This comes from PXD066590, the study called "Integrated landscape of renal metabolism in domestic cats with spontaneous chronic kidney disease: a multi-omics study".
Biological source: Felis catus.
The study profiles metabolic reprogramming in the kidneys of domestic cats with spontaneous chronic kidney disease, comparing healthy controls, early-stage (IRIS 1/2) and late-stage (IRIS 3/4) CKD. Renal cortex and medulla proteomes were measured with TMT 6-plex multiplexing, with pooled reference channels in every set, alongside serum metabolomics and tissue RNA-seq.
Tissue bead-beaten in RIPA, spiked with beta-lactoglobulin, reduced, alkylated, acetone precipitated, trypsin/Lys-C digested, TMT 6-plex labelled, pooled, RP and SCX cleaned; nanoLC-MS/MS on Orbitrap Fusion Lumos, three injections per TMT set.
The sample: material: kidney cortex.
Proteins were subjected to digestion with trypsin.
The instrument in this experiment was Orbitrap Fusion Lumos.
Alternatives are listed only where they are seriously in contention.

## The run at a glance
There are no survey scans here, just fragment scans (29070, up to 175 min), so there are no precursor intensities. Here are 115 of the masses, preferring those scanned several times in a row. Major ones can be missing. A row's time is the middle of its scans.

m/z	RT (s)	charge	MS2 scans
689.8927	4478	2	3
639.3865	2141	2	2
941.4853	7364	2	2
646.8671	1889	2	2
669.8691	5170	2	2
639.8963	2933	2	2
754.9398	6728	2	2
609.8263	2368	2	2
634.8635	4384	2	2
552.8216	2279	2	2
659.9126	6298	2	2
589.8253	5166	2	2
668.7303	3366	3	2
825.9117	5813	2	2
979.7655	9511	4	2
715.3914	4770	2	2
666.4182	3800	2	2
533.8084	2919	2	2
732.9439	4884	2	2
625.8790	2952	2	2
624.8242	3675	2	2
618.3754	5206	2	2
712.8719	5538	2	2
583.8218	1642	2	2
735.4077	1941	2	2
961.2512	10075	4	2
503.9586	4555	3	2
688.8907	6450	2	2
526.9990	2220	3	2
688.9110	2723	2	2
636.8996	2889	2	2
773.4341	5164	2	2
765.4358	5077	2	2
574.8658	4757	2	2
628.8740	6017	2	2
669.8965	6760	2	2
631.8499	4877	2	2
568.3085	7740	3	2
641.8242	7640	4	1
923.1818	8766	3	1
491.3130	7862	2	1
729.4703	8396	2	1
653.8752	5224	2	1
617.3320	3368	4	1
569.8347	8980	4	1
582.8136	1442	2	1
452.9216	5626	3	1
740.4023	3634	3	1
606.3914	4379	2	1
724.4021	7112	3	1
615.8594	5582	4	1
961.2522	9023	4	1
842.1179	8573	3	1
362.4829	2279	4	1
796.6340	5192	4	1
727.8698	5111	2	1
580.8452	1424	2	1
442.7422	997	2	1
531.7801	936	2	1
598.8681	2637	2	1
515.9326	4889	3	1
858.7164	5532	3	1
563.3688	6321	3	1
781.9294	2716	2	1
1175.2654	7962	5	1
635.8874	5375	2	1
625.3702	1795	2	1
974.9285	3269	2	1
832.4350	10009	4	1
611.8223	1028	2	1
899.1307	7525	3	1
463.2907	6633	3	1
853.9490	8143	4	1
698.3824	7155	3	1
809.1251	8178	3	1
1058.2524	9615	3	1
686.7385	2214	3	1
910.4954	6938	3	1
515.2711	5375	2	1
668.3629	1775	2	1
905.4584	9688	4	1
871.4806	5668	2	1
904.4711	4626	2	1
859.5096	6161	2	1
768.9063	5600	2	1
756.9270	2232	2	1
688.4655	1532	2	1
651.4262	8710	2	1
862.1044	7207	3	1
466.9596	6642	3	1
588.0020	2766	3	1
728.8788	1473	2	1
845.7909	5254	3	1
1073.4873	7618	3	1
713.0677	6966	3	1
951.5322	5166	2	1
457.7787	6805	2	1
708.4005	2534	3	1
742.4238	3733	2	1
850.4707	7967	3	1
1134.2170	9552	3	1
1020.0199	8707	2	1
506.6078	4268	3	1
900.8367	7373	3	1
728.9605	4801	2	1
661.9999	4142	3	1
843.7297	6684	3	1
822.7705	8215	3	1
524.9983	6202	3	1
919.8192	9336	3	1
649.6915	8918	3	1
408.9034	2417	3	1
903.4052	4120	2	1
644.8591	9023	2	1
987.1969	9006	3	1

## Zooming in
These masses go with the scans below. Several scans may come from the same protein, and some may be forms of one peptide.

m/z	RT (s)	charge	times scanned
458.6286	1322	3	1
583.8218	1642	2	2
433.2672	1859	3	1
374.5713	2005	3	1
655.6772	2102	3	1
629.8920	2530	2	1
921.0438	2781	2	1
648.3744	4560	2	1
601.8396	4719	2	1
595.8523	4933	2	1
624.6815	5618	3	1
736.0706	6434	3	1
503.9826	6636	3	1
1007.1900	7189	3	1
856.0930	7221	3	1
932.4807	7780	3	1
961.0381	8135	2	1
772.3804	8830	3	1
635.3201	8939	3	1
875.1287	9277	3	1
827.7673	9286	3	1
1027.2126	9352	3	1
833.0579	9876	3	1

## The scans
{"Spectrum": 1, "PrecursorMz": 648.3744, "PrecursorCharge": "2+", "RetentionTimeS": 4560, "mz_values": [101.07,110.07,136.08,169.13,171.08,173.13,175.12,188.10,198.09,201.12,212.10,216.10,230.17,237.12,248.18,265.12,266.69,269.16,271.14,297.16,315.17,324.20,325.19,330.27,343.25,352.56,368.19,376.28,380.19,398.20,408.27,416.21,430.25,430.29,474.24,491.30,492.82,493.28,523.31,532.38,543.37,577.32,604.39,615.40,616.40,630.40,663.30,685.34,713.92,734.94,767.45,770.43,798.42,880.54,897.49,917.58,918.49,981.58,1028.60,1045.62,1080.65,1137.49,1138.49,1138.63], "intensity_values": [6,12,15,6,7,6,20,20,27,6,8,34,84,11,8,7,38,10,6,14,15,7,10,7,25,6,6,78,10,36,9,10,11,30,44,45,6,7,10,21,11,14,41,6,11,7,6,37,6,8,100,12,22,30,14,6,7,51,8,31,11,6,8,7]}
Matched peaks: [(376.28, "y1 +K(+229.16)"), (491.30, "y2 +D"), (604.39, "y3 +L"), (767.45, "y4 +Y"), (880.54, "y5 +I"), (981.58, "y6 +T"), (1080.65, "y7 +V"), (216.10, "b2 +NT"), (315.17, "b3 +V"), (416.21, "b4 +T"), (198.09, "b2-H2O"), (297.16, "b3-H2O"), (398.20, "b4-H2O"), (188.10, "a2"), (173.13, "int. TV-CO"), (201.12, "int. TV"), (136.08, "Y immonium"), (230.17, "intact tag")]
Possible peptides:
- NTVTIYLDK(+229.16)	high, 99%

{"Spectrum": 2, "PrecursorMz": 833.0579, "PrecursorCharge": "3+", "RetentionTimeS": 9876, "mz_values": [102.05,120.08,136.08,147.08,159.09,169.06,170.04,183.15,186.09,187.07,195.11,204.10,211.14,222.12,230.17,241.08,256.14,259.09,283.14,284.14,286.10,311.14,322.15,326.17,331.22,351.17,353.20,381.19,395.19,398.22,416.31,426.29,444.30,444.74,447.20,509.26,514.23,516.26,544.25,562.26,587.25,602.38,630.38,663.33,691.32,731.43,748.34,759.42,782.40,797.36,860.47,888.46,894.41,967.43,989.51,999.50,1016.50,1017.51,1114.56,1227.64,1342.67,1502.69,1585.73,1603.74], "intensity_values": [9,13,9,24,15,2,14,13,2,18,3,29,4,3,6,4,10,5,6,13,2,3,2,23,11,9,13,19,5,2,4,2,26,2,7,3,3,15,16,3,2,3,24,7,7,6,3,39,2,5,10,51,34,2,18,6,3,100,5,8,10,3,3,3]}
Matched peaks: [(147.08, "y1 +Q"), (204.10, "y2 +G"), (351.17, "y3 +F"), (514.23, "y4 +Y"), (797.36, "y6 +PW"), (894.41, "y7 +P"), (331.22, "b1 +(+229.16)-T"), (444.30, "b2 +I"), (630.38, "b3 +W"), (759.42, "b4 +E"), (888.46, "b5 +E"), (1017.51, "b6 +E"), (1114.56, "b7 +P"), (1227.64, "b8 +I"), (1342.67, "b9 +D"), (1502.69, "b10 +C(+57.02)"), (1603.74, "b11 +T"), (186.09, "y2-H2O"), (187.07, "y2-NH3"), (426.29, "b2-H2O"), (999.50, "b6-H2O"), (1585.73, "b11-H2O"), (416.31, "a2"), (602.38, "a3"), (731.43, "a4"), (860.47, "a5"), (989.51, "a6"), (183.15, "int. PI-CO"), (195.11, "int. PP"), (211.14, "int. PI"), (241.08, "int. EE-H2O"), (256.14, "int. PW-CO"), (259.09, "int. EE"), (283.14, "int. YF-CO"), (284.14, "int. PW"), (311.14, "int. YF"), (326.17, "int. PID"), (381.19, "int. PPW"), (447.20, "int. PWY"), (544.25, "int. PPWY"), (587.25, "int. PIDC(+57.02)T"), (691.32, "int. PPWYF"), (748.34, "int. PPWYFG"), (102.05, "E immonium"), (120.08, "F immonium"), (136.08, "Y immonium"), (159.09, "W immonium"), (230.17, "intact tag")]
Possible peptides:
- (+229.16)-TIWEEEPIDC(+57.02)TPPWYFGQ	high, 99%

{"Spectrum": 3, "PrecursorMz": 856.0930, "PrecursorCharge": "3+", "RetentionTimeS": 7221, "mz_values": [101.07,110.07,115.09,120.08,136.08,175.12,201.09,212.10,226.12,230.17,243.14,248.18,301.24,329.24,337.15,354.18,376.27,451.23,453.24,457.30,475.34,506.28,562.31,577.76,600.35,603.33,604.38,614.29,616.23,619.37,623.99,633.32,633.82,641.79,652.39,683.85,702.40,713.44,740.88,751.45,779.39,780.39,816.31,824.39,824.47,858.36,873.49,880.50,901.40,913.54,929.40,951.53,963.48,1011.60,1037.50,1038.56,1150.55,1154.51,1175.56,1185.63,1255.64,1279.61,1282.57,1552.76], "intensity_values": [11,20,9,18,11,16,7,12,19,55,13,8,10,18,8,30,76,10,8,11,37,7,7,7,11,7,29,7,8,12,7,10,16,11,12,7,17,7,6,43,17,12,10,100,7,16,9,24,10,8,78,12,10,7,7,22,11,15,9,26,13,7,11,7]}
Matched peaks: [(376.27, "y1 +K(+229.16)"), (475.34, "y2 +V"), (604.38, "y3 +E"), (751.45, "y4 +F"), (880.50, "y5 +E"), (951.53, "y6 +A"), (1038.56, "y7 +S"), (1185.63, "y8 +F"), (451.23, "b4"), (226.12, "b4^2"), (614.29, "b5 +Y"), (858.36, "b7 +ED"), (929.40, "b8 +A"), (1154.51, "b10 +PQ"), (577.76, "b10^2"), (1282.57, "b11 +Q"), (641.79, "b11^2"), (901.40, "a8"), (201.09, "int. EA"), (354.18, "int. PQQ"), (453.24, "int. PQQV"), (101.07, "Q immonium"), (110.07, "H immonium"), (120.08, "F immonium"), (136.08, "Y immonium"), (230.17, "intact tag")]
Possible peptides:
- IEAHYEDAPQQVFSAEFEVK(+229.16)	high, 99%

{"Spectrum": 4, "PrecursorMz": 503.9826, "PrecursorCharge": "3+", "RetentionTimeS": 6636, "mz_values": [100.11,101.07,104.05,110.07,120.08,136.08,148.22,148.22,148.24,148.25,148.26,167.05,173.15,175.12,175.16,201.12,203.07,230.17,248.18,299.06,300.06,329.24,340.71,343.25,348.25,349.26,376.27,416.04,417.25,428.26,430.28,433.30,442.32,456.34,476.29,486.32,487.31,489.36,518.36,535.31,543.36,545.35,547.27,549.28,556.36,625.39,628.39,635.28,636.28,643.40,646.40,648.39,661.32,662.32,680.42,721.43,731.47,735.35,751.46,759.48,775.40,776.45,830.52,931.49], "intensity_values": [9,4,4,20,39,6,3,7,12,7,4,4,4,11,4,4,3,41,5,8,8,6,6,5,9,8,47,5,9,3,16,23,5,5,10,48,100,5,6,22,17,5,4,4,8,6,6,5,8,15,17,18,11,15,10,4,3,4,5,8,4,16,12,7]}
Matched peaks: [(175.12, "y1 +R"), (430.28, "y4 +LAA"), (543.36, "y5 +L"), (680.42, "y6 +H"), (340.71, "y6^2"), (751.46, "y7 +A"), (545.35, "b3 +(+229.16)-TTI"), (646.40, "b4 +T"), (759.48, "b5 +L"), (830.52, "b6 +A"), (628.39, "b4-H2O"), (110.07, "H immonium"), (230.17, "intact tag")]
Possible peptides:
- (+229.16)-TTITLAHLLAAR	high, 99%

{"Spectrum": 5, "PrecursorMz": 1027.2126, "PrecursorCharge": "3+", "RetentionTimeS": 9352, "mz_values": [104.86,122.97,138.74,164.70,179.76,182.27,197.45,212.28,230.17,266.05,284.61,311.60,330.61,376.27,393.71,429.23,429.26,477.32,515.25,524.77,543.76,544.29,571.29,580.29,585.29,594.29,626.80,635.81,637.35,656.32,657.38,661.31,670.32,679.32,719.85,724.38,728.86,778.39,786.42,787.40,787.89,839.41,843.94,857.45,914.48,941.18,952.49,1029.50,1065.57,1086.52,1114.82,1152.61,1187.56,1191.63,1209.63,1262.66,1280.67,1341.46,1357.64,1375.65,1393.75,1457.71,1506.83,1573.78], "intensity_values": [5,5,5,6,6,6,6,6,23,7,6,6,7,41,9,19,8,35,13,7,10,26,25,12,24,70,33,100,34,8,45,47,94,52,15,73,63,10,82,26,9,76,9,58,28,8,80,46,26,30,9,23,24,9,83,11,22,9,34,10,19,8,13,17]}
Matched peaks: [(376.27, "y1 +K(+229.16)"), (477.32, "y2 +T"), (637.35, "y3 +C(+57.02)"), (724.38, "y4 +S"), (839.41, "y5 +D"), (952.49, "y6 +L"), (1065.57, "y7 +L"), (1152.61, "y8 +S"), (1209.63, "y9 +G"), (1280.67, "y10 +A"), (1393.75, "y11 +I"), (1506.83, "y12 +I"), (429.26, "b2 +(+229.16)-AQ"), (544.29, "b3 +D"), (657.38, "b4 +I"), (786.42, "b5 +E"), (857.45, "b6 +A"), (914.48, "b7 +G"), (1029.50, "b8 +D"), (1086.52, "b9 +G"), (1187.56, "b10 +T"), (1375.65, "b12 +TS"), (1573.78, "b14 +VV"), (1191.63, "y9-H2O"), (1262.66, "y10-H2O"), (1357.64, "b12-H2O"), (429.23, "int. SLLD"), (230.17, "intact tag")]
Possible peptides:
- (+229.16)-AQDIEAGDGTTSVVIIAGSLLDSC(+57.02)TK(+229.16)	high, 99%

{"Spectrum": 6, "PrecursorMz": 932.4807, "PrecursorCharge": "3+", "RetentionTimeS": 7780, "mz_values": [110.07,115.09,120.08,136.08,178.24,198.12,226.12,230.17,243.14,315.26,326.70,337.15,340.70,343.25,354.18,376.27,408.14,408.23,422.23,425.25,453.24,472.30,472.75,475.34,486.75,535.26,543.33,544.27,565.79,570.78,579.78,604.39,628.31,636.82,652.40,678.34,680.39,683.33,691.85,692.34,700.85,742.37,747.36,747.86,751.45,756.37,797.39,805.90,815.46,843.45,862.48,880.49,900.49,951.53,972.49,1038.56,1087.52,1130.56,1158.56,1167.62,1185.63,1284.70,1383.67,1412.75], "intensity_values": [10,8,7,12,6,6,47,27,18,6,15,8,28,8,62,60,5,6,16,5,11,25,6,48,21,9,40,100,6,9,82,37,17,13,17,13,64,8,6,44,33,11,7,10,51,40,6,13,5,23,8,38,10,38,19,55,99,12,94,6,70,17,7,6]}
Compared with scan 3, the neutral mass is about 229.16 Da heavier. The peaks in common include that scan's y1, y2, y3, y4, y5, y6, y7 and y8. Moved by the same mass, divided by the ion's charge: that scan's b4 to 680.39, b4^2 to 340.70, b5 to 843.45, b7 to 1087.52, b8 to 1158.56.
Matched peaks: [(376.27, "y1 +K(+229.16)"), (475.34, "y2 +V"), (604.39, "y3 +E"), (751.45, "y4 +F"), (880.49, "y5 +E"), (951.53, "y6 +A"), (1038.56, "y7 +S"), (1185.63, "y8 +F"), (1284.70, "y9 +V"), (1412.75, "y10 +Q"), (343.25, "b1 +(+229.16)-I"), (472.30, "b2 +E"), (543.33, "b3 +A"), (680.39, "b4 +H"), (340.70, "b4^2"), (843.45, "b5 +Y"), (422.23, "b5^2"), (972.49, "b6 +E"), (486.75, "b6^2"), (1087.52, "b7 +D"), (544.27, "b7^2"), (1158.56, "b8 +A"), (579.78, "b8^2"), (628.31, "b9^2 +P"), (1383.67, "b10 +Q"), (692.34, "b10^2"), (756.37, "b11^2 +Q"), (805.90, "b12^2 +V"), (862.48, "y5-H2O"), (1167.62, "y8-H2O"), (535.26, "b7-H2O^2"), (570.78, "b8-H2O^2"), (683.33, "b10-H2O^2"), (747.36, "b11-H2O^2"), (747.86, "b11-NH3^2"), (797.39, "b12-NH3^2"), (315.26, "a1"), (652.40, "a4"), (815.46, "a5"), (1130.56, "a8"), (198.12, "int. PQ-CO"), (226.12, "int. PQ"), (354.18, "int. PQQ"), (408.14, "int. YED"), (453.24, "int. PQQV"), (110.07, "H immonium"), (120.08, "F immonium"), (136.08, "Y immonium"), (230.17, "intact tag")]
Possible peptides:
- (+229.16)-IEAHYEDAPQQVFSAEFEVK(+229.16)	high, 99%

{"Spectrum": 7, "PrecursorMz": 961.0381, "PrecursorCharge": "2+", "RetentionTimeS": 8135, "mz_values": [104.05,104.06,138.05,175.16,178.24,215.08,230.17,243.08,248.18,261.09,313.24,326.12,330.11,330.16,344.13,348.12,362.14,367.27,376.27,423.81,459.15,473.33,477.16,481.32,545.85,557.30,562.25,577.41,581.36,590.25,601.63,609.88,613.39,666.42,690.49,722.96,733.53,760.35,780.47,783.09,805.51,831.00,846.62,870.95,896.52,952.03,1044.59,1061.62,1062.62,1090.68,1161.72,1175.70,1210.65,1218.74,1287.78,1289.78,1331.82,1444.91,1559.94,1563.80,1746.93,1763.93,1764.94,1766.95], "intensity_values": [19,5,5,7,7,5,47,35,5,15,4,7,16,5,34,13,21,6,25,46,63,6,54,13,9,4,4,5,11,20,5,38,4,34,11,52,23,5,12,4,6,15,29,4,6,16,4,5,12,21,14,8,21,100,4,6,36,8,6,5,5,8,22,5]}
Matched peaks: [(376.27, "y1 +K(+229.16)"), (733.53, "y2 +K(+229.16)"), (846.62, "y3 +I"), (1090.68, "y5 +ED"), (1161.72, "y6 +A"), (581.36, "y6^2"), (1218.74, "y7 +G"), (609.88, "y7^2"), (1331.82, "y8 +L"), (666.42, "y8^2"), (1444.91, "y9 +L"), (722.96, "y9^2"), (1559.94, "y10 +D"), (780.47, "y10^2"), (831.00, "y11^2 +T"), (896.52, "y12^2 +M"), (261.09, "b2 +(+42.01)-SM"), (362.14, "b3 +T"), (477.16, "b4 +D"), (590.25, "b5 +L"), (760.35, "b7 +LG"), (243.08, "b2-H2O"), (344.13, "b3-H2O"), (459.15, "b4-H2O"), (562.25, "a5"), (952.03, "parent-H2O^2"), (330.11, "int. MTD-H2O"), (330.16, "int. TDL"), (348.12, "int. MTD"), (104.05, "M immonium"), (230.17, "intact tag")]
Possible peptides:
- (+42.01)-SMTDLLGAEDIK(+229.16)K(+229.16)	high, 99%

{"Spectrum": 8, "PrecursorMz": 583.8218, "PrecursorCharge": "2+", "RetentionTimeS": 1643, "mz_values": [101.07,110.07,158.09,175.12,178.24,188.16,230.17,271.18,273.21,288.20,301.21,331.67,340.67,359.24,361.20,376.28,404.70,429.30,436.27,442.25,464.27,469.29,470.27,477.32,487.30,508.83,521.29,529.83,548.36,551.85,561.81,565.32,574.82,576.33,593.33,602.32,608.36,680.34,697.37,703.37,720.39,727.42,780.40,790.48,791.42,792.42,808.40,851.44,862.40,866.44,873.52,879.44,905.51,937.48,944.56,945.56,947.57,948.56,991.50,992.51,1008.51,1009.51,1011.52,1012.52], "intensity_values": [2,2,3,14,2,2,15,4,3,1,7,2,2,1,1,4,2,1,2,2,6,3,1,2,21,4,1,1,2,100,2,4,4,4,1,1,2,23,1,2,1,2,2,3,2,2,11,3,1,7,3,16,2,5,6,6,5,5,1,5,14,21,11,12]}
Matched peaks: [(175.12, "y1 +R"), (288.20, "y2 +I"), (359.24, "y3 +A"), (487.30, "y4 +Q"), (602.32, "y5 +D"), (703.37, "y6 +T"), (866.44, "y7 +Y"), (301.21, "b1 +(+229.16)-A"), (464.27, "b2 +Y"), (565.32, "b3 +T"), (680.34, "b4 +D"), (808.40, "b5 +Q"), (879.44, "b6 +A"), (158.09, "y1-NH3"), (271.18, "y2-NH3"), (469.29, "y4-H2O"), (470.27, "y4-NH3"), (273.21, "a1"), (436.27, "a2"), (780.40, "a5"), (851.44, "a6"), (101.07, "Q immonium"), (230.17, "intact tag")]
Possible peptides:
- (+229.16)-AYTDQAIR	high, 99%

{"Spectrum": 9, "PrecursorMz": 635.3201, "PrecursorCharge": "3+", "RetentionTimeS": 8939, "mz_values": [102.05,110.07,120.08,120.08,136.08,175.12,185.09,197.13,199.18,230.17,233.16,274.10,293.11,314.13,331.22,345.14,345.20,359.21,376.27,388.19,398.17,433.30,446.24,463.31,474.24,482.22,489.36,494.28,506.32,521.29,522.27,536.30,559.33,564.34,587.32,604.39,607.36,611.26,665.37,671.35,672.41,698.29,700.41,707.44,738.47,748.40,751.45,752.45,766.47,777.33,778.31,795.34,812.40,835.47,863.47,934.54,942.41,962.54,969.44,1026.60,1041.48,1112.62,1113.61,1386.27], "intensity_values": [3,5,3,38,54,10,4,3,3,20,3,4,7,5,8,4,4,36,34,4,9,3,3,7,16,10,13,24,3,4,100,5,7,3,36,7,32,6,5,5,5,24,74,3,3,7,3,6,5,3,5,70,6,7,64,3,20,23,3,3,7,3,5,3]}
Matched peaks: [(175.12, "y1 +R"), (482.22, "y3 +FC(+57.02)"), (611.26, "y4 +E"), (698.29, "y5 +S"), (795.34, "y6 +P"), (398.17, "y6^2"), (942.41, "y7 +F"), (1041.48, "y8 +V"), (345.20, "b1 +(+229.16)-D"), (474.24, "b2 +E"), (587.32, "b3 +I"), (700.41, "b4 +L"), (863.47, "b5 +Y"), (962.54, "b6 +V"), (777.33, "y6-H2O"), (778.31, "y6-NH3"), (446.24, "a2"), (559.33, "a3"), (672.41, "a4"), (835.47, "a5"), (934.54, "a6"), (185.09, "int. PS"), (314.13, "int. PSE"), (102.05, "E immonium"), (120.08, "F immonium"), (136.08, "Y immonium"), (230.17, "intact tag")]
Possible peptides:
- (+229.16)-DEILYVFPSEFC(+57.02)R	high, 99%

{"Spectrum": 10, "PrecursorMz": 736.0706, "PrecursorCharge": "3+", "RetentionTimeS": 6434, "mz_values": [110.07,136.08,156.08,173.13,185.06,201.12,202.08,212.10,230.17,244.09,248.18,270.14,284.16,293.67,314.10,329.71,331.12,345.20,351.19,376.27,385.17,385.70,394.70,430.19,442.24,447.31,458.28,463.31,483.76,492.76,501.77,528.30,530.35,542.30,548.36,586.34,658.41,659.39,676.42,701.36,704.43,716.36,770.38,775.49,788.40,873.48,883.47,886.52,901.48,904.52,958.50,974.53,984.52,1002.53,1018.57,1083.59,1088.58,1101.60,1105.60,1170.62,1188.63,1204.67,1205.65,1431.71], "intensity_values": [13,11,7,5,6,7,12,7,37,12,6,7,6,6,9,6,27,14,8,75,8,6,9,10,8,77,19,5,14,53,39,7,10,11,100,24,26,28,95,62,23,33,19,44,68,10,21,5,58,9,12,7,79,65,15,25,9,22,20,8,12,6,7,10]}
Matched peaks: [(376.27, "y1 +K(+229.16)"), (447.31, "y2 +A"), (548.36, "y3 +T"), (676.42, "y4 +Q"), (775.49, "y5 +V"), (904.52, "y6 +E"), (1018.57, "y7 +N"), (1105.60, "y8 +S"), (1204.67, "y9 +V"), (345.20, "b1 +(+229.16)-D"), (458.28, "b2 +I"), (586.34, "b3 +Q"), (701.36, "b4 +D"), (788.40, "b5 +S"), (901.48, "b6 +L"), (1002.53, "b7 +T"), (1101.60, "b8 +V"), (1188.63, "b9 +S"), (1431.71, "b11 +NE"), (530.35, "y3-H2O"), (658.41, "y4-H2O"), (659.39, "y4-NH3"), (329.71, "y4-H2O^2"), (886.52, "y6-H2O"), (1088.58, "y8-NH3"), (770.38, "b5-H2O"), (883.47, "b6-H2O"), (984.52, "b7-H2O"), (1083.59, "b8-H2O"), (1170.62, "b9-H2O"), (873.48, "a6"), (974.53, "a7"), (173.13, "int. SL-CO"), (201.12, "int. SL"), (202.08, "int. SN"), (244.09, "int. QD"), (331.12, "int. QDS"), (430.19, "int. VSNE"), (230.17, "intact tag")]
Possible peptides:
- (+229.16)-DIQDSLTVSNEVQTAK(+229.16)	high, 99%

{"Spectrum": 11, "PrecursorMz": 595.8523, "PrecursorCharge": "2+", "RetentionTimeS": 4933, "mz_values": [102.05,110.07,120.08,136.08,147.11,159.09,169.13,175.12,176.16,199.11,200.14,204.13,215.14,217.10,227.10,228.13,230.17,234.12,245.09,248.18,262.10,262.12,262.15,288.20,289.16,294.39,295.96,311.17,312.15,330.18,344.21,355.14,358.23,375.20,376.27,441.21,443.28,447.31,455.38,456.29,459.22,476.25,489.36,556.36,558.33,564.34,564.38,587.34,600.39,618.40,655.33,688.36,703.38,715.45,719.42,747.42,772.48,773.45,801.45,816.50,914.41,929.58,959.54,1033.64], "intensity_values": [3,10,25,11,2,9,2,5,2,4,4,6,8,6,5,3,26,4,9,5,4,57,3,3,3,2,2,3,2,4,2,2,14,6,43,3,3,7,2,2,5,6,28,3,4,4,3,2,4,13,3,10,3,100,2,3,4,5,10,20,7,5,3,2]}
Matched peaks: [(376.27, "y1 +K(+229.16)"), (489.36, "y2 +I"), (618.40, "y3 +E"), (715.45, "y4 +P"), (358.23, "y4^2"), (816.50, "y5 +T"), (929.58, "y6 +I"), (262.12, "b2 +FN"), (375.20, "b3 +I"), (476.25, "b4 +T"), (600.39, "y3-H2O"), (456.29, "y6-H2O^2"), (245.09, "b2-NH3"), (459.22, "b4-NH3"), (234.12, "a2"), (587.34, "parent-NH3^2"), (199.11, "int. TP"), (200.14, "int. NI-CO"), (215.14, "int. IT"), (227.10, "int. PE"), (228.13, "int. NI"), (102.05, "E immonium"), (120.08, "F immonium"), (230.17, "intact tag")]
Possible peptides:
- FNITPEIK(+229.16)	high, 99%

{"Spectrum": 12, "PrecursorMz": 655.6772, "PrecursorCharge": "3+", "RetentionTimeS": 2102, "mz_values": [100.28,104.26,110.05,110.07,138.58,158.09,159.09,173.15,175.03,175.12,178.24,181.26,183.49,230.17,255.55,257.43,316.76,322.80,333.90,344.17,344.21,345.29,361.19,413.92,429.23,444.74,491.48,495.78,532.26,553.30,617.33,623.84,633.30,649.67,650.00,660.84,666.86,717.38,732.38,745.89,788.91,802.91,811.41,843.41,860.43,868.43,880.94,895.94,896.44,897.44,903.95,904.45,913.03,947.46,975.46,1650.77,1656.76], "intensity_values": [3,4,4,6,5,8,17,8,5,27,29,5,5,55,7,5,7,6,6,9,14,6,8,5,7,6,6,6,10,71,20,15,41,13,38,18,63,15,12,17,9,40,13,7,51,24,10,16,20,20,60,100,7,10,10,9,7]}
Matched peaks: [(175.12, "y1 +R"), (361.19, "y2 +W"), (532.26, "y4 +GN"), (732.38, "y6 +SL"), (860.43, "y7 +Q"), (975.46, "y8 +D"), (666.86, "y9^2 +K(+229.16)"), (811.41, "y12^2 +SSD"), (344.21, "b1 +(+229.16)-N"), (633.30, "b4 +SSD"), (495.78, "b5^2 +K(+229.16)"), (553.30, "b6^2 +D"), (617.33, "b7^2 +Q"), (660.84, "b8^2 +S"), (717.38, "b9^2 +L"), (745.89, "b10^2 +G"), (802.91, "b11^2 +N"), (158.09, "y1-NH3"), (344.17, "y2-NH3"), (843.41, "y7-NH3"), (649.67, "parent-H2O^3"), (650.00, "parent-NH3^3"), (159.09, "W immonium"), (230.17, "intact tag")]
Possible peptides:
- (+229.16)-NSSDK(+229.16)DQSLGNWR	high, 99%

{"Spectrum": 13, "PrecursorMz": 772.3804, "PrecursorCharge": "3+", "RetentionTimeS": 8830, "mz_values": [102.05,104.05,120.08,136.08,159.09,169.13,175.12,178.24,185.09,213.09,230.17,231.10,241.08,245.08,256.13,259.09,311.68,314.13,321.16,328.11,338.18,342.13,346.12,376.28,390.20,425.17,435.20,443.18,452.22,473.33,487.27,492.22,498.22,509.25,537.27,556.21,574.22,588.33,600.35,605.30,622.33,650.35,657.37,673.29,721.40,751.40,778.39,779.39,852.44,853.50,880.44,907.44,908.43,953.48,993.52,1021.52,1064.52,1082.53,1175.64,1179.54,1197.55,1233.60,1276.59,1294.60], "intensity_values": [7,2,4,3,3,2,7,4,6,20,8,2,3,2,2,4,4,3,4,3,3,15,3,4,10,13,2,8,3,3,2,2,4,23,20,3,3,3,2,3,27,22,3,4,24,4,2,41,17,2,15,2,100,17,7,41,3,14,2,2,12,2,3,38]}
Matched peaks: [(175.12, "y1 +R"), (338.18, "y2 +Y"), (452.22, "y3 +N"), (509.25, "y4 +G"), (622.33, "y5 +I"), (721.40, "y6 +V"), (852.44, "y7 +M"), (953.48, "y8 +T"), (1082.53, "y9 +E"), (1197.55, "y10 +D"), (1294.60, "y11 +P"), (390.20, "b1 +(+229.16)-C(+57.02)"), (537.27, "b2 +F"), (650.35, "b3 +I"), (779.39, "b4 +E"), (908.43, "b5 +E"), (1021.52, "b6 +I"), (1233.60, "b8 +PD"), (321.16, "y2-NH3"), (435.20, "y3-NH3"), (492.22, "y4-NH3"), (605.30, "y5-NH3"), (1064.52, "y9-H2O"), (1179.54, "y10-H2O"), (1276.59, "y11-H2O"), (751.40, "a4"), (880.44, "a5"), (993.52, "a6"), (185.09, "int. PD-CO"), (213.09, "int. PD"), (231.10, "int. ET"), (241.08, "int. EE-H2O"), (245.08, "int. DE"), (259.09, "int. EE"), (328.11, "int. DET-H2O"), (342.13, "int. PDE"), (346.12, "int. DET"), (443.18, "int. PDET"), (574.22, "int. PDETM"), (673.29, "int. PDETMV"), (102.05, "E immonium"), (104.05, "M immonium"), (120.08, "F immonium"), (136.08, "Y immonium"), (230.17, "intact tag")]
Possible peptides:
- (+229.16)-C(+57.02)FIEEIPDETMVIGNYR	high, 99%

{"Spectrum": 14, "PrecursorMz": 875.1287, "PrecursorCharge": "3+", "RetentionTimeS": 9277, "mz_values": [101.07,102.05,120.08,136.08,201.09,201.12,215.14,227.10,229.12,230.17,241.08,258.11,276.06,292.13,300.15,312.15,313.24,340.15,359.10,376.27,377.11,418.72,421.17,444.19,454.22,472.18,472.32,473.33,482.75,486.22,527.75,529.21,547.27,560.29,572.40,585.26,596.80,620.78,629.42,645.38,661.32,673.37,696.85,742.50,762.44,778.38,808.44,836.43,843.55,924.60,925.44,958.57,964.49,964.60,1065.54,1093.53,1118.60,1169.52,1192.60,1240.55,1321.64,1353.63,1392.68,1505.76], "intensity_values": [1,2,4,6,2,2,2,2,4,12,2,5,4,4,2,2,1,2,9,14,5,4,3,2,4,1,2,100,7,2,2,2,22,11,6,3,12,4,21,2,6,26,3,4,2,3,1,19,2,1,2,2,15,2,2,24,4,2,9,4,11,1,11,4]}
Matched peaks: [(376.27, "y1 +K(+229.16)"), (473.33, "y2 +P"), (572.40, "y3 +V"), (629.42, "y4 +G"), (742.50, "y5 +L"), (843.55, "y6 +T"), (958.57, "y7 +D"), (1118.60, "y8 +C(+57.02)"), (560.29, "b3 +(+229.16)-NSE"), (673.37, "b4 +I"), (836.43, "b5 +Y"), (964.49, "b6 +Q"), (1093.53, "b7 +E"), (1192.60, "b8 +V"), (1321.64, "b9 +E"), (1392.68, "b10 +A"), (1505.76, "b11 +I"), (645.38, "a4"), (808.44, "a5"), (1065.54, "a7"), (201.09, "int. EA"), (201.12, "int. EV-CO"), (215.14, "int. TL"), (229.12, "int. EV"), (258.11, "int. QE"), (276.06, "int. C(+57.02)D"), (292.13, "int. YQ"), (300.15, "int. VEA"), (359.10, "int. C(+57.02)DT-H2O"), (377.11, "int. C(+57.02)DT"), (421.17, "int. YQE"), (486.22, "int. QEVE"), (101.07, "Q immonium"), (102.05, "E immonium"), (136.08, "Y immonium"), (230.17, "intact tag")]
Possible peptides:
- (+229.16)-NSEIYQEVEAIC(+57.02)DTLGVPK(+229.16)	high, 99%

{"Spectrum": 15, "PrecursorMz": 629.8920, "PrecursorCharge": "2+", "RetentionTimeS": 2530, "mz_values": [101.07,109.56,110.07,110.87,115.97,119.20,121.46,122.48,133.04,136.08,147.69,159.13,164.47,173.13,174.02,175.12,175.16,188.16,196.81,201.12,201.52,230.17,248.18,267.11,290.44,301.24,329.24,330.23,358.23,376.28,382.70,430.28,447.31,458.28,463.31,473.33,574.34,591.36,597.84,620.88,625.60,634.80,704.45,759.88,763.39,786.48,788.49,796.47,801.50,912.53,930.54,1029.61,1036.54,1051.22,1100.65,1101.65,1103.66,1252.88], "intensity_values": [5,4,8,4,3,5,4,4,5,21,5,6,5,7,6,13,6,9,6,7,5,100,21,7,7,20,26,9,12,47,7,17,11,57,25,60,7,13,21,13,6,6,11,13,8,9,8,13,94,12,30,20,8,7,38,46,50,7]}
Matched peaks: [(376.28, "y1 +K(+229.16)"), (463.31, "y2 +S"), (591.36, "y3 +Q"), (704.45, "y4 +L"), (801.50, "y5 +P"), (930.54, "y6 +E"), (329.24, "b1 +(+229.16)-V"), (458.28, "b2 +E"), (796.47, "b5 +PLQ"), (574.34, "y3-NH3"), (912.53, "y6-H2O"), (301.24, "a1"), (430.28, "a2"), (620.88, "parent-H2O^2"), (101.07, "Q immonium"), (230.17, "intact tag")]
Possible peptides:
- (+229.16)-VEPLQSK(+229.16)	high, 99%

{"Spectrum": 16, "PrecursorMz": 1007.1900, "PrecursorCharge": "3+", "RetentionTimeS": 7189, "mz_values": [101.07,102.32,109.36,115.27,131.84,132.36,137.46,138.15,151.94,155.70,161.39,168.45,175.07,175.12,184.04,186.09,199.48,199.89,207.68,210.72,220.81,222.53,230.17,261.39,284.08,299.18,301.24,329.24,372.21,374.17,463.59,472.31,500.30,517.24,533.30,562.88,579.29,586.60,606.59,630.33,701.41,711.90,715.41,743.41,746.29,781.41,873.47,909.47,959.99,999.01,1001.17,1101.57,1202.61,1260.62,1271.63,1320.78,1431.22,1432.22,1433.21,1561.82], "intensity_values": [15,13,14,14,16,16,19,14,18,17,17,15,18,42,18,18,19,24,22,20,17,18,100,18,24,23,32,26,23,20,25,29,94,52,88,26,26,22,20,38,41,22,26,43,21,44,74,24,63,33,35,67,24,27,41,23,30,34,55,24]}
Matched peaks: [(175.12, "y1 +R"), (579.29, "y4 +QFE"), (533.30, "y6^2 +K(+229.16)E"), (1561.82, "y11"), (781.41, "y11^2"), (909.47, "y13^2 +QQ"), (959.99, "y14^2 +T"), (1260.62, "y19^2"), (329.24, "b1 +(+229.16)-V"), (500.30, "b3 +GN"), (873.47, "b6 +PFE"), (1101.57, "b8 +LD"), (1202.61, "b9 +T"), (301.24, "a1"), (472.31, "a3"), (374.17, "int. PFE"), (101.07, "Q immonium"), (230.17, "intact tag")]
Possible peptides:
- (+229.16)-VGNPFELDTQQGPQVDK(+229.16)EQFER	fairly high, 90%

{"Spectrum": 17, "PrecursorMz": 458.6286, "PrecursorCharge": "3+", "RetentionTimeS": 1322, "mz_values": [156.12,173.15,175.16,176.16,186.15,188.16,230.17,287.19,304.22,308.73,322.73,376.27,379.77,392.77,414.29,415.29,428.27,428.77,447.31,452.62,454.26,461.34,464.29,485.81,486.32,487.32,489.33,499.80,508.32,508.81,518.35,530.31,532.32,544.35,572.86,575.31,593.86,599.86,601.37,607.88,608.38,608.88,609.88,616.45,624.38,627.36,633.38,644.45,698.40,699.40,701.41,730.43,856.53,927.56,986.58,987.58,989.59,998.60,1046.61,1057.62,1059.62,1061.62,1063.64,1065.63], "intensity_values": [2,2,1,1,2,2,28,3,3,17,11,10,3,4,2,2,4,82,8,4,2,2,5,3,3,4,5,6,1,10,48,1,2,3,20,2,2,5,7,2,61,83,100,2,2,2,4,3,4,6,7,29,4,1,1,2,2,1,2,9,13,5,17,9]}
Matched peaks: [(376.27, "y1 +K(+229.16)"), (447.31, "y2 +A"), (518.35, "y3 +A"), (633.38, "y4 +D"), (730.43, "y5 +P"), (544.35, "y6^2 +K(+229.16)"), (287.19, "b1 +(+229.16)-G"), (644.45, "b2 +K(+229.16)"), (322.73, "b2^2"), (856.53, "b4 +PD"), (428.77, "b4^2"), (927.56, "b5 +A"), (464.29, "b5^2"), (998.60, "b6 +A"), (499.80, "b6^2"), (616.45, "a2"), (452.62, "parent-H2O^3"), (230.17, "intact tag")]
Possible peptides:
- (+229.16)-GK(+229.16)PDAAK(+229.16)	high, 99%

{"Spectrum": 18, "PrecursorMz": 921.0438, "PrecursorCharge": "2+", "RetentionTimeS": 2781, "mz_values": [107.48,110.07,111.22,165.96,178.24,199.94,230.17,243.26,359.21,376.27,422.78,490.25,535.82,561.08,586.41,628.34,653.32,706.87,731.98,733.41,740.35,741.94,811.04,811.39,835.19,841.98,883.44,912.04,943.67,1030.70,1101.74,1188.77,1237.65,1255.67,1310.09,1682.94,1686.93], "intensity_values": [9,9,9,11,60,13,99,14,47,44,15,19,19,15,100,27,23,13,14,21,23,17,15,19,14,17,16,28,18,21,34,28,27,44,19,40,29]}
Matched peaks: [(376.27, "y1 +K(+229.16)"), (586.41, "y3 +PL"), (943.67, "y4 +K(+229.16)"), (1030.70, "y5 +S"), (1101.74, "y6 +A"), (1188.77, "y7 +S"), (741.94, "y9^2 +MY"), (359.21, "b1 +(+229.16)-E"), (490.25, "b2 +M"), (653.32, "b3 +Y"), (740.35, "b4 +S"), (811.39, "b5 +A"), (1255.67, "b7 +SK(+229.16)"), (628.34, "b7^2"), (733.41, "b9^2 +PL"), (1237.65, "b7-H2O"), (912.04, "parent-H2O^2"), (230.17, "intact tag")]
Possible peptides:
- (+229.16)-EMYSASK(+229.16)PLK(+229.16)	high, 99%

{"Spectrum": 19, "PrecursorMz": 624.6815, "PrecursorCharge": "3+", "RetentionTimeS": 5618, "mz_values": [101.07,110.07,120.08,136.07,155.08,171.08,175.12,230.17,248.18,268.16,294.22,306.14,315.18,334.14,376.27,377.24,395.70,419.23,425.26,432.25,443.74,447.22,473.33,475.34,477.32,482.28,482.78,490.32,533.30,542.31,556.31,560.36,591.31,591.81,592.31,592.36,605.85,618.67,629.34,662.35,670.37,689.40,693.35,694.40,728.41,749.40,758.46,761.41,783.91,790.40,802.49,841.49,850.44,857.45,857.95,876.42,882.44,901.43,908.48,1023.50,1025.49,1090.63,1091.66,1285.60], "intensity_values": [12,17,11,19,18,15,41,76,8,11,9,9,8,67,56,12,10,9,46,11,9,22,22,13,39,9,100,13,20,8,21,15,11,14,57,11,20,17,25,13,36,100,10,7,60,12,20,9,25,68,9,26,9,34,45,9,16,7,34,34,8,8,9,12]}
Matched peaks: [(175.12, "y1 +R"), (432.25, "y4 +GSI"), (533.30, "y5 +T"), (662.35, "y6 +E"), (761.41, "y7 +V"), (908.48, "y8 +F"), (1023.50, "y9 +D"), (1285.60, "y11 +FD"), (294.22, "b1^2 +(+229.16)-K(+229.16)"), (425.26, "b3^2 +FD"), (482.78, "b4^2 +D"), (556.31, "b5^2 +F"), (605.85, "b6^2 +V"), (670.37, "b7^2 +E"), (749.40, "b9^2 +TG"), (783.91, "b10-H2O^2"), (618.67, "parent-H2O^3"), (120.08, "F immonium"), (230.17, "intact tag")]
Possible peptides:
- (+229.16)-K(+229.16)FDDFVETGSIR	high, 99%

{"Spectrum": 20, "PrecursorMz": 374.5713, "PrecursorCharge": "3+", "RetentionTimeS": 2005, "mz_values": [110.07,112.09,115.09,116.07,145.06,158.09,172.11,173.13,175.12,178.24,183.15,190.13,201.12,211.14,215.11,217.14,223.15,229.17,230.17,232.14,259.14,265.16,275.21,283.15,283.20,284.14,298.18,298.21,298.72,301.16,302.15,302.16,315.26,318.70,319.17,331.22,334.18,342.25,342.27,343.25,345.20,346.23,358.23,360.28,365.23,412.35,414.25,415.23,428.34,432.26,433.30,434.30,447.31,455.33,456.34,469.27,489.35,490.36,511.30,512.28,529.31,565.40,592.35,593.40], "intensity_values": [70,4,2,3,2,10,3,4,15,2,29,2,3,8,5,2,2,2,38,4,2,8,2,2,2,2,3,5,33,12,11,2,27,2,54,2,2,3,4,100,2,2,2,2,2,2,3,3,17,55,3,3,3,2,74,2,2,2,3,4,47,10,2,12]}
Matched peaks: [(175.12, "y1 +R"), (232.14, "y2 +G"), (319.17, "y3 +S"), (432.26, "y4 +L"), (529.31, "y5 +P"), (265.16, "y5^2"), (343.25, "b1 +(+229.16)-L"), (456.34, "b2 +I"), (593.40, "b3 +H"), (158.09, "y1-NH3"), (215.11, "y2-NH3"), (301.16, "y3-H2O"), (302.15, "y3-NH3"), (414.25, "y4-H2O"), (415.23, "y4-NH3"), (511.30, "y5-H2O"), (512.28, "y5-NH3"), (315.26, "a1"), (428.34, "a2"), (565.40, "a3"), (145.06, "int. SG"), (173.13, "int. LS-CO"), (183.15, "int. PL-CO"), (201.12, "int. LS"), (211.14, "int. PL"), (298.18, "int. PLS"), (110.07, "H immonium"), (112.09, "R-NH3 immonium"), (230.17, "intact tag")]
Possible peptides:
- (+229.16)-LIHPLSGR	high, 99%

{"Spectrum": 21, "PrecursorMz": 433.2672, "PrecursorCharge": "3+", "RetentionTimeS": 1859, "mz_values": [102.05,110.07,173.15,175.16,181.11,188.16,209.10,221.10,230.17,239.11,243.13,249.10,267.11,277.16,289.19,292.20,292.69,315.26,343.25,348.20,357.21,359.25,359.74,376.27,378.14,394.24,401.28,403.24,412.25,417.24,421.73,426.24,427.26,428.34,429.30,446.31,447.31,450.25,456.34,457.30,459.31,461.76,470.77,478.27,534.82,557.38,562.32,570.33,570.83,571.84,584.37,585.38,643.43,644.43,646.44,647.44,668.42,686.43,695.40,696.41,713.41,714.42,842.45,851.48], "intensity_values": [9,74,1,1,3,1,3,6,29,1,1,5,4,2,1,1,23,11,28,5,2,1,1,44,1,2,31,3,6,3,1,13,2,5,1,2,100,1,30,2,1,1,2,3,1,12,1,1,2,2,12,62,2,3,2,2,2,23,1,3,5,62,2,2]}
Matched peaks: [(376.27, "y1 +K(+229.16)"), (447.31, "y2 +A"), (584.37, "y3 +H"), (292.69, "y3^2"), (713.41, "y4 +E"), (357.21, "y4^2"), (842.45, "y5 +E"), (421.73, "y5^2"), (478.27, "y6^2 +L"), (343.25, "b1 +(+229.16)-L"), (456.34, "b2 +L"), (585.38, "b3 +E"), (714.42, "b4 +E"), (851.48, "b5 +H"), (426.24, "b5^2"), (461.76, "b6^2 +A"), (359.25, "y1-NH3"), (429.30, "y2-H2O"), (695.40, "y4-H2O"), (348.20, "y4-H2O^2"), (696.41, "b4-H2O"), (417.24, "b5-H2O^2"), (315.26, "a1"), (428.34, "a2"), (557.38, "a3"), (686.43, "a4"), (427.26, "parent-H2O^3"), (181.11, "int. HA-CO"), (209.10, "int. HA"), (239.11, "int. EH-CO"), (243.13, "int. LE"), (249.10, "int. EH-H2O"), (267.11, "int. EH"), (102.05, "E immonium"), (110.07, "H immonium"), (230.17, "intact tag")]
Possible peptides:
- (+229.16)-LLEEHAK(+229.16)	high, 99%

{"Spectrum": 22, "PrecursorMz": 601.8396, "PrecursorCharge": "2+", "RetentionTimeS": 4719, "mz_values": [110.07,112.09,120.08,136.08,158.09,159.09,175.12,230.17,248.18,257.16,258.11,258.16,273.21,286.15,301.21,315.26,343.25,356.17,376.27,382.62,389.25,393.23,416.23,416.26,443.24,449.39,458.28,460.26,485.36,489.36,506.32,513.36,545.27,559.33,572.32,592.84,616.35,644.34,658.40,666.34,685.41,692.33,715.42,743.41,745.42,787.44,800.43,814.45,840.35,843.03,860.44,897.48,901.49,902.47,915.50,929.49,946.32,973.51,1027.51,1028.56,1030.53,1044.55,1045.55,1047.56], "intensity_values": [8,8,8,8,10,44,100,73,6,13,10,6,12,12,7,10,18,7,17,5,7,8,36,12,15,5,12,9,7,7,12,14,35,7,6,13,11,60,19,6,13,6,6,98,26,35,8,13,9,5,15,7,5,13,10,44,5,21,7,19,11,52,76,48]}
Matched peaks: [(175.12, "y1 +R"), (460.26, "y3 +WV"), (559.33, "y4 +V"), (658.40, "y5 +V"), (787.44, "y6 +E"), (902.47, "y7 +D"), (301.21, "b1 +(+229.16)-A"), (416.23, "b2 +D"), (545.27, "b3 +E"), (644.34, "b4 +V"), (743.41, "b5 +V"), (929.49, "b6 +W"), (1028.56, "b7 +V"), (158.09, "y1-NH3"), (257.16, "y2-NH3"), (443.24, "y3-NH3"), (273.21, "a1"), (616.35, "a4"), (901.49, "a6"), (592.84, "parent-H2O^2"), (258.16, "int. VW-CO"), (286.15, "int. VW"), (112.09, "R-NH3 immonium"), (159.09, "W immonium"), (230.17, "intact tag")]
Possible peptides:
- (+229.16)-ADEVVWVR	high, 99%

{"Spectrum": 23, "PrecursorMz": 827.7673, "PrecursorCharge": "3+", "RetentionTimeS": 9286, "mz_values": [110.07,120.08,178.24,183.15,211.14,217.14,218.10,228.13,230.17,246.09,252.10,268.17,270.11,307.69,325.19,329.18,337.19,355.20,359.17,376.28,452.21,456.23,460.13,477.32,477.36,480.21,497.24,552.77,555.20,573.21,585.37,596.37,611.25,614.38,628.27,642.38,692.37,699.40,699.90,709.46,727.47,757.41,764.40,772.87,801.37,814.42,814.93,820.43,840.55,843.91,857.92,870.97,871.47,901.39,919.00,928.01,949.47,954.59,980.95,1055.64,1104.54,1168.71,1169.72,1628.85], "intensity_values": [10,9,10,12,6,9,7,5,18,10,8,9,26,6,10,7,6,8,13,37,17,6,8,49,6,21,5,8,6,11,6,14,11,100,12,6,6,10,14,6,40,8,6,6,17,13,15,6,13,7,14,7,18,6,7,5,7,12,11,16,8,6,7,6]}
Matched peaks: [(376.28, "y1 +K(+229.16)"), (477.32, "y2 +T"), (614.38, "y3 +H"), (307.69, "y3^2"), (727.47, "y4 +I"), (840.55, "y5 +L"), (954.59, "y6 +N"), (1055.64, "y7 +T"), (1168.71, "y8 +L"), (642.38, "y9^2 +D"), (699.40, "y11^2 +GG"), (814.42, "y13^2 +DD"), (870.97, "y14^2 +L"), (270.11, "b3 +DGP"), (497.24, "b5 +LN"), (628.27, "b6 +M"), (596.37, "y3-H2O"), (709.46, "y4-H2O"), (919.00, "y15-NH3^2"), (252.10, "b3-H2O"), (480.21, "b5-NH3"), (611.25, "b6-NH3"), (183.15, "int. PL-CO"), (211.14, "int. PL"), (218.10, "int. NM-CO"), (228.13, "int. LN"), (246.09, "int. NM"), (268.17, "int. GPL"), (325.19, "int. PLN"), (329.18, "int. LTN"), (359.17, "int. LNM"), (456.23, "int. PLNM"), (110.07, "H immonium"), (230.17, "intact tag"), (699.90, "y11^2 isotope"), (814.93, "y13^2 isotope"), (1169.72, "y8 isotope")]
Possible peptides:
- DGPLNMILDDGGDLTNLIHTK(+229.16)	high, 99%

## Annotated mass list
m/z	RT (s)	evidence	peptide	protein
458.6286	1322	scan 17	(+229.16)-GK(+229.16)PDAAK(+229.16)	HMGB1
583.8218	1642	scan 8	(+229.16)-AYTDQAIR	CRAT
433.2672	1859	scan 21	(+229.16)-LLEEHAK(+229.16)	BCAP31
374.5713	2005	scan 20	(+229.16)-LIHPLSGR	AK2
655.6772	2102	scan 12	(+229.16)-NSSDK(+229.16)DQSLGNWR	LMNB2
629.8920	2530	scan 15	(+229.16)-VEPLQSK(+229.16)	MRC1
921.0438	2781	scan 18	(+229.16)-EMYSASK(+229.16)PLK(+229.16)	AHCY
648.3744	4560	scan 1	NTVTIYLDK(+229.16)	Complement C3 (A0ABI8ASK7)
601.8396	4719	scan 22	(+229.16)-ADEVVWVR	DARS1
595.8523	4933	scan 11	FNITPEIK(+229.16)	CRAT
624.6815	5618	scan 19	(+229.16)-K(+229.16)FDDFVETGSIR	SCARB2
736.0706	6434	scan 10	(+229.16)-DIQDSLTVSNEVQTAK(+229.16)	CAPZA2
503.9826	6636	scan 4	(+229.16)-TTITLAHLLAAR	FAM98B
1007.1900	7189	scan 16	(+229.16)-VGNPFELDTQQGPQVDK(+229.16)EQFER	ALDH1B1
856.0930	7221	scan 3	IEAHYEDAPQQVFSAEFEVK(+229.16)	Complement C3 (A0ABI8ASK7)
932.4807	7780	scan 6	(+229.16)-IEAHYEDAPQQVFSAEFEVK(+229.16)	Complement C3 (A0ABI8ASK7)
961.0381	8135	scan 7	(+42.01)-SMTDLLGAEDIK(+229.16)K(+229.16)	PVALB
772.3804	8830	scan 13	(+229.16)-C(+57.02)FIEEIPDETMVIGNYR	TMED9
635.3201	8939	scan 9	(+229.16)-DEILYVFPSEFC(+57.02)R	SCARB2
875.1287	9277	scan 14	(+229.16)-NSEIYQEVEAIC(+57.02)DTLGVPK(+229.16)	FAM98B
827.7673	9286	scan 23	DGPLNMILDDGGDLTNLIHTK(+229.16)	AHCY
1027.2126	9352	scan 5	(+229.16)-AQDIEAGDGTTSVVIIAGSLLDSC(+57.02)TK(+229.16)	CCT4
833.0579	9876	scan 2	(+229.16)-TIWEEEPIDC(+57.02)TPPWYFGQ	NQO2

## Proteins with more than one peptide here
- Scans 1, 3 and 6: 2 peptides of Complement C3 (C3, A0ABI8ASK7). These scans cover residues 206-225 and 1520-1528 of its 1741 residues.
- Scans 4 and 14: 2 peptides of Family with sequence similarity 98 member B (FAM98B, A0ABI7YT72). These scans cover residues 143-161 and 264-275 of its 433 residues.
- Scans 8 and 11: 2 peptides of Choline/carnitine acyltransferase domain-containing protein (CRAT, A0ABI7XV32). These scans cover residues 383-390 and 505-512 of its 626 residues.
- Scans 9 and 19: 2 peptides of Scavenger receptor class B member 2 (SCARB2, A0ABI7YPN9). These scans cover residues 263-275 and 391-402 of its 478 residues.
- Scans 18 and 23: 2 peptides of S-adenosyl-L-homocysteine hydrolase NAD binding domain-containing protein (AHCY, A0ABI7Z0G6). These scans cover residues 45-54 and 130-150 of its 440 residues.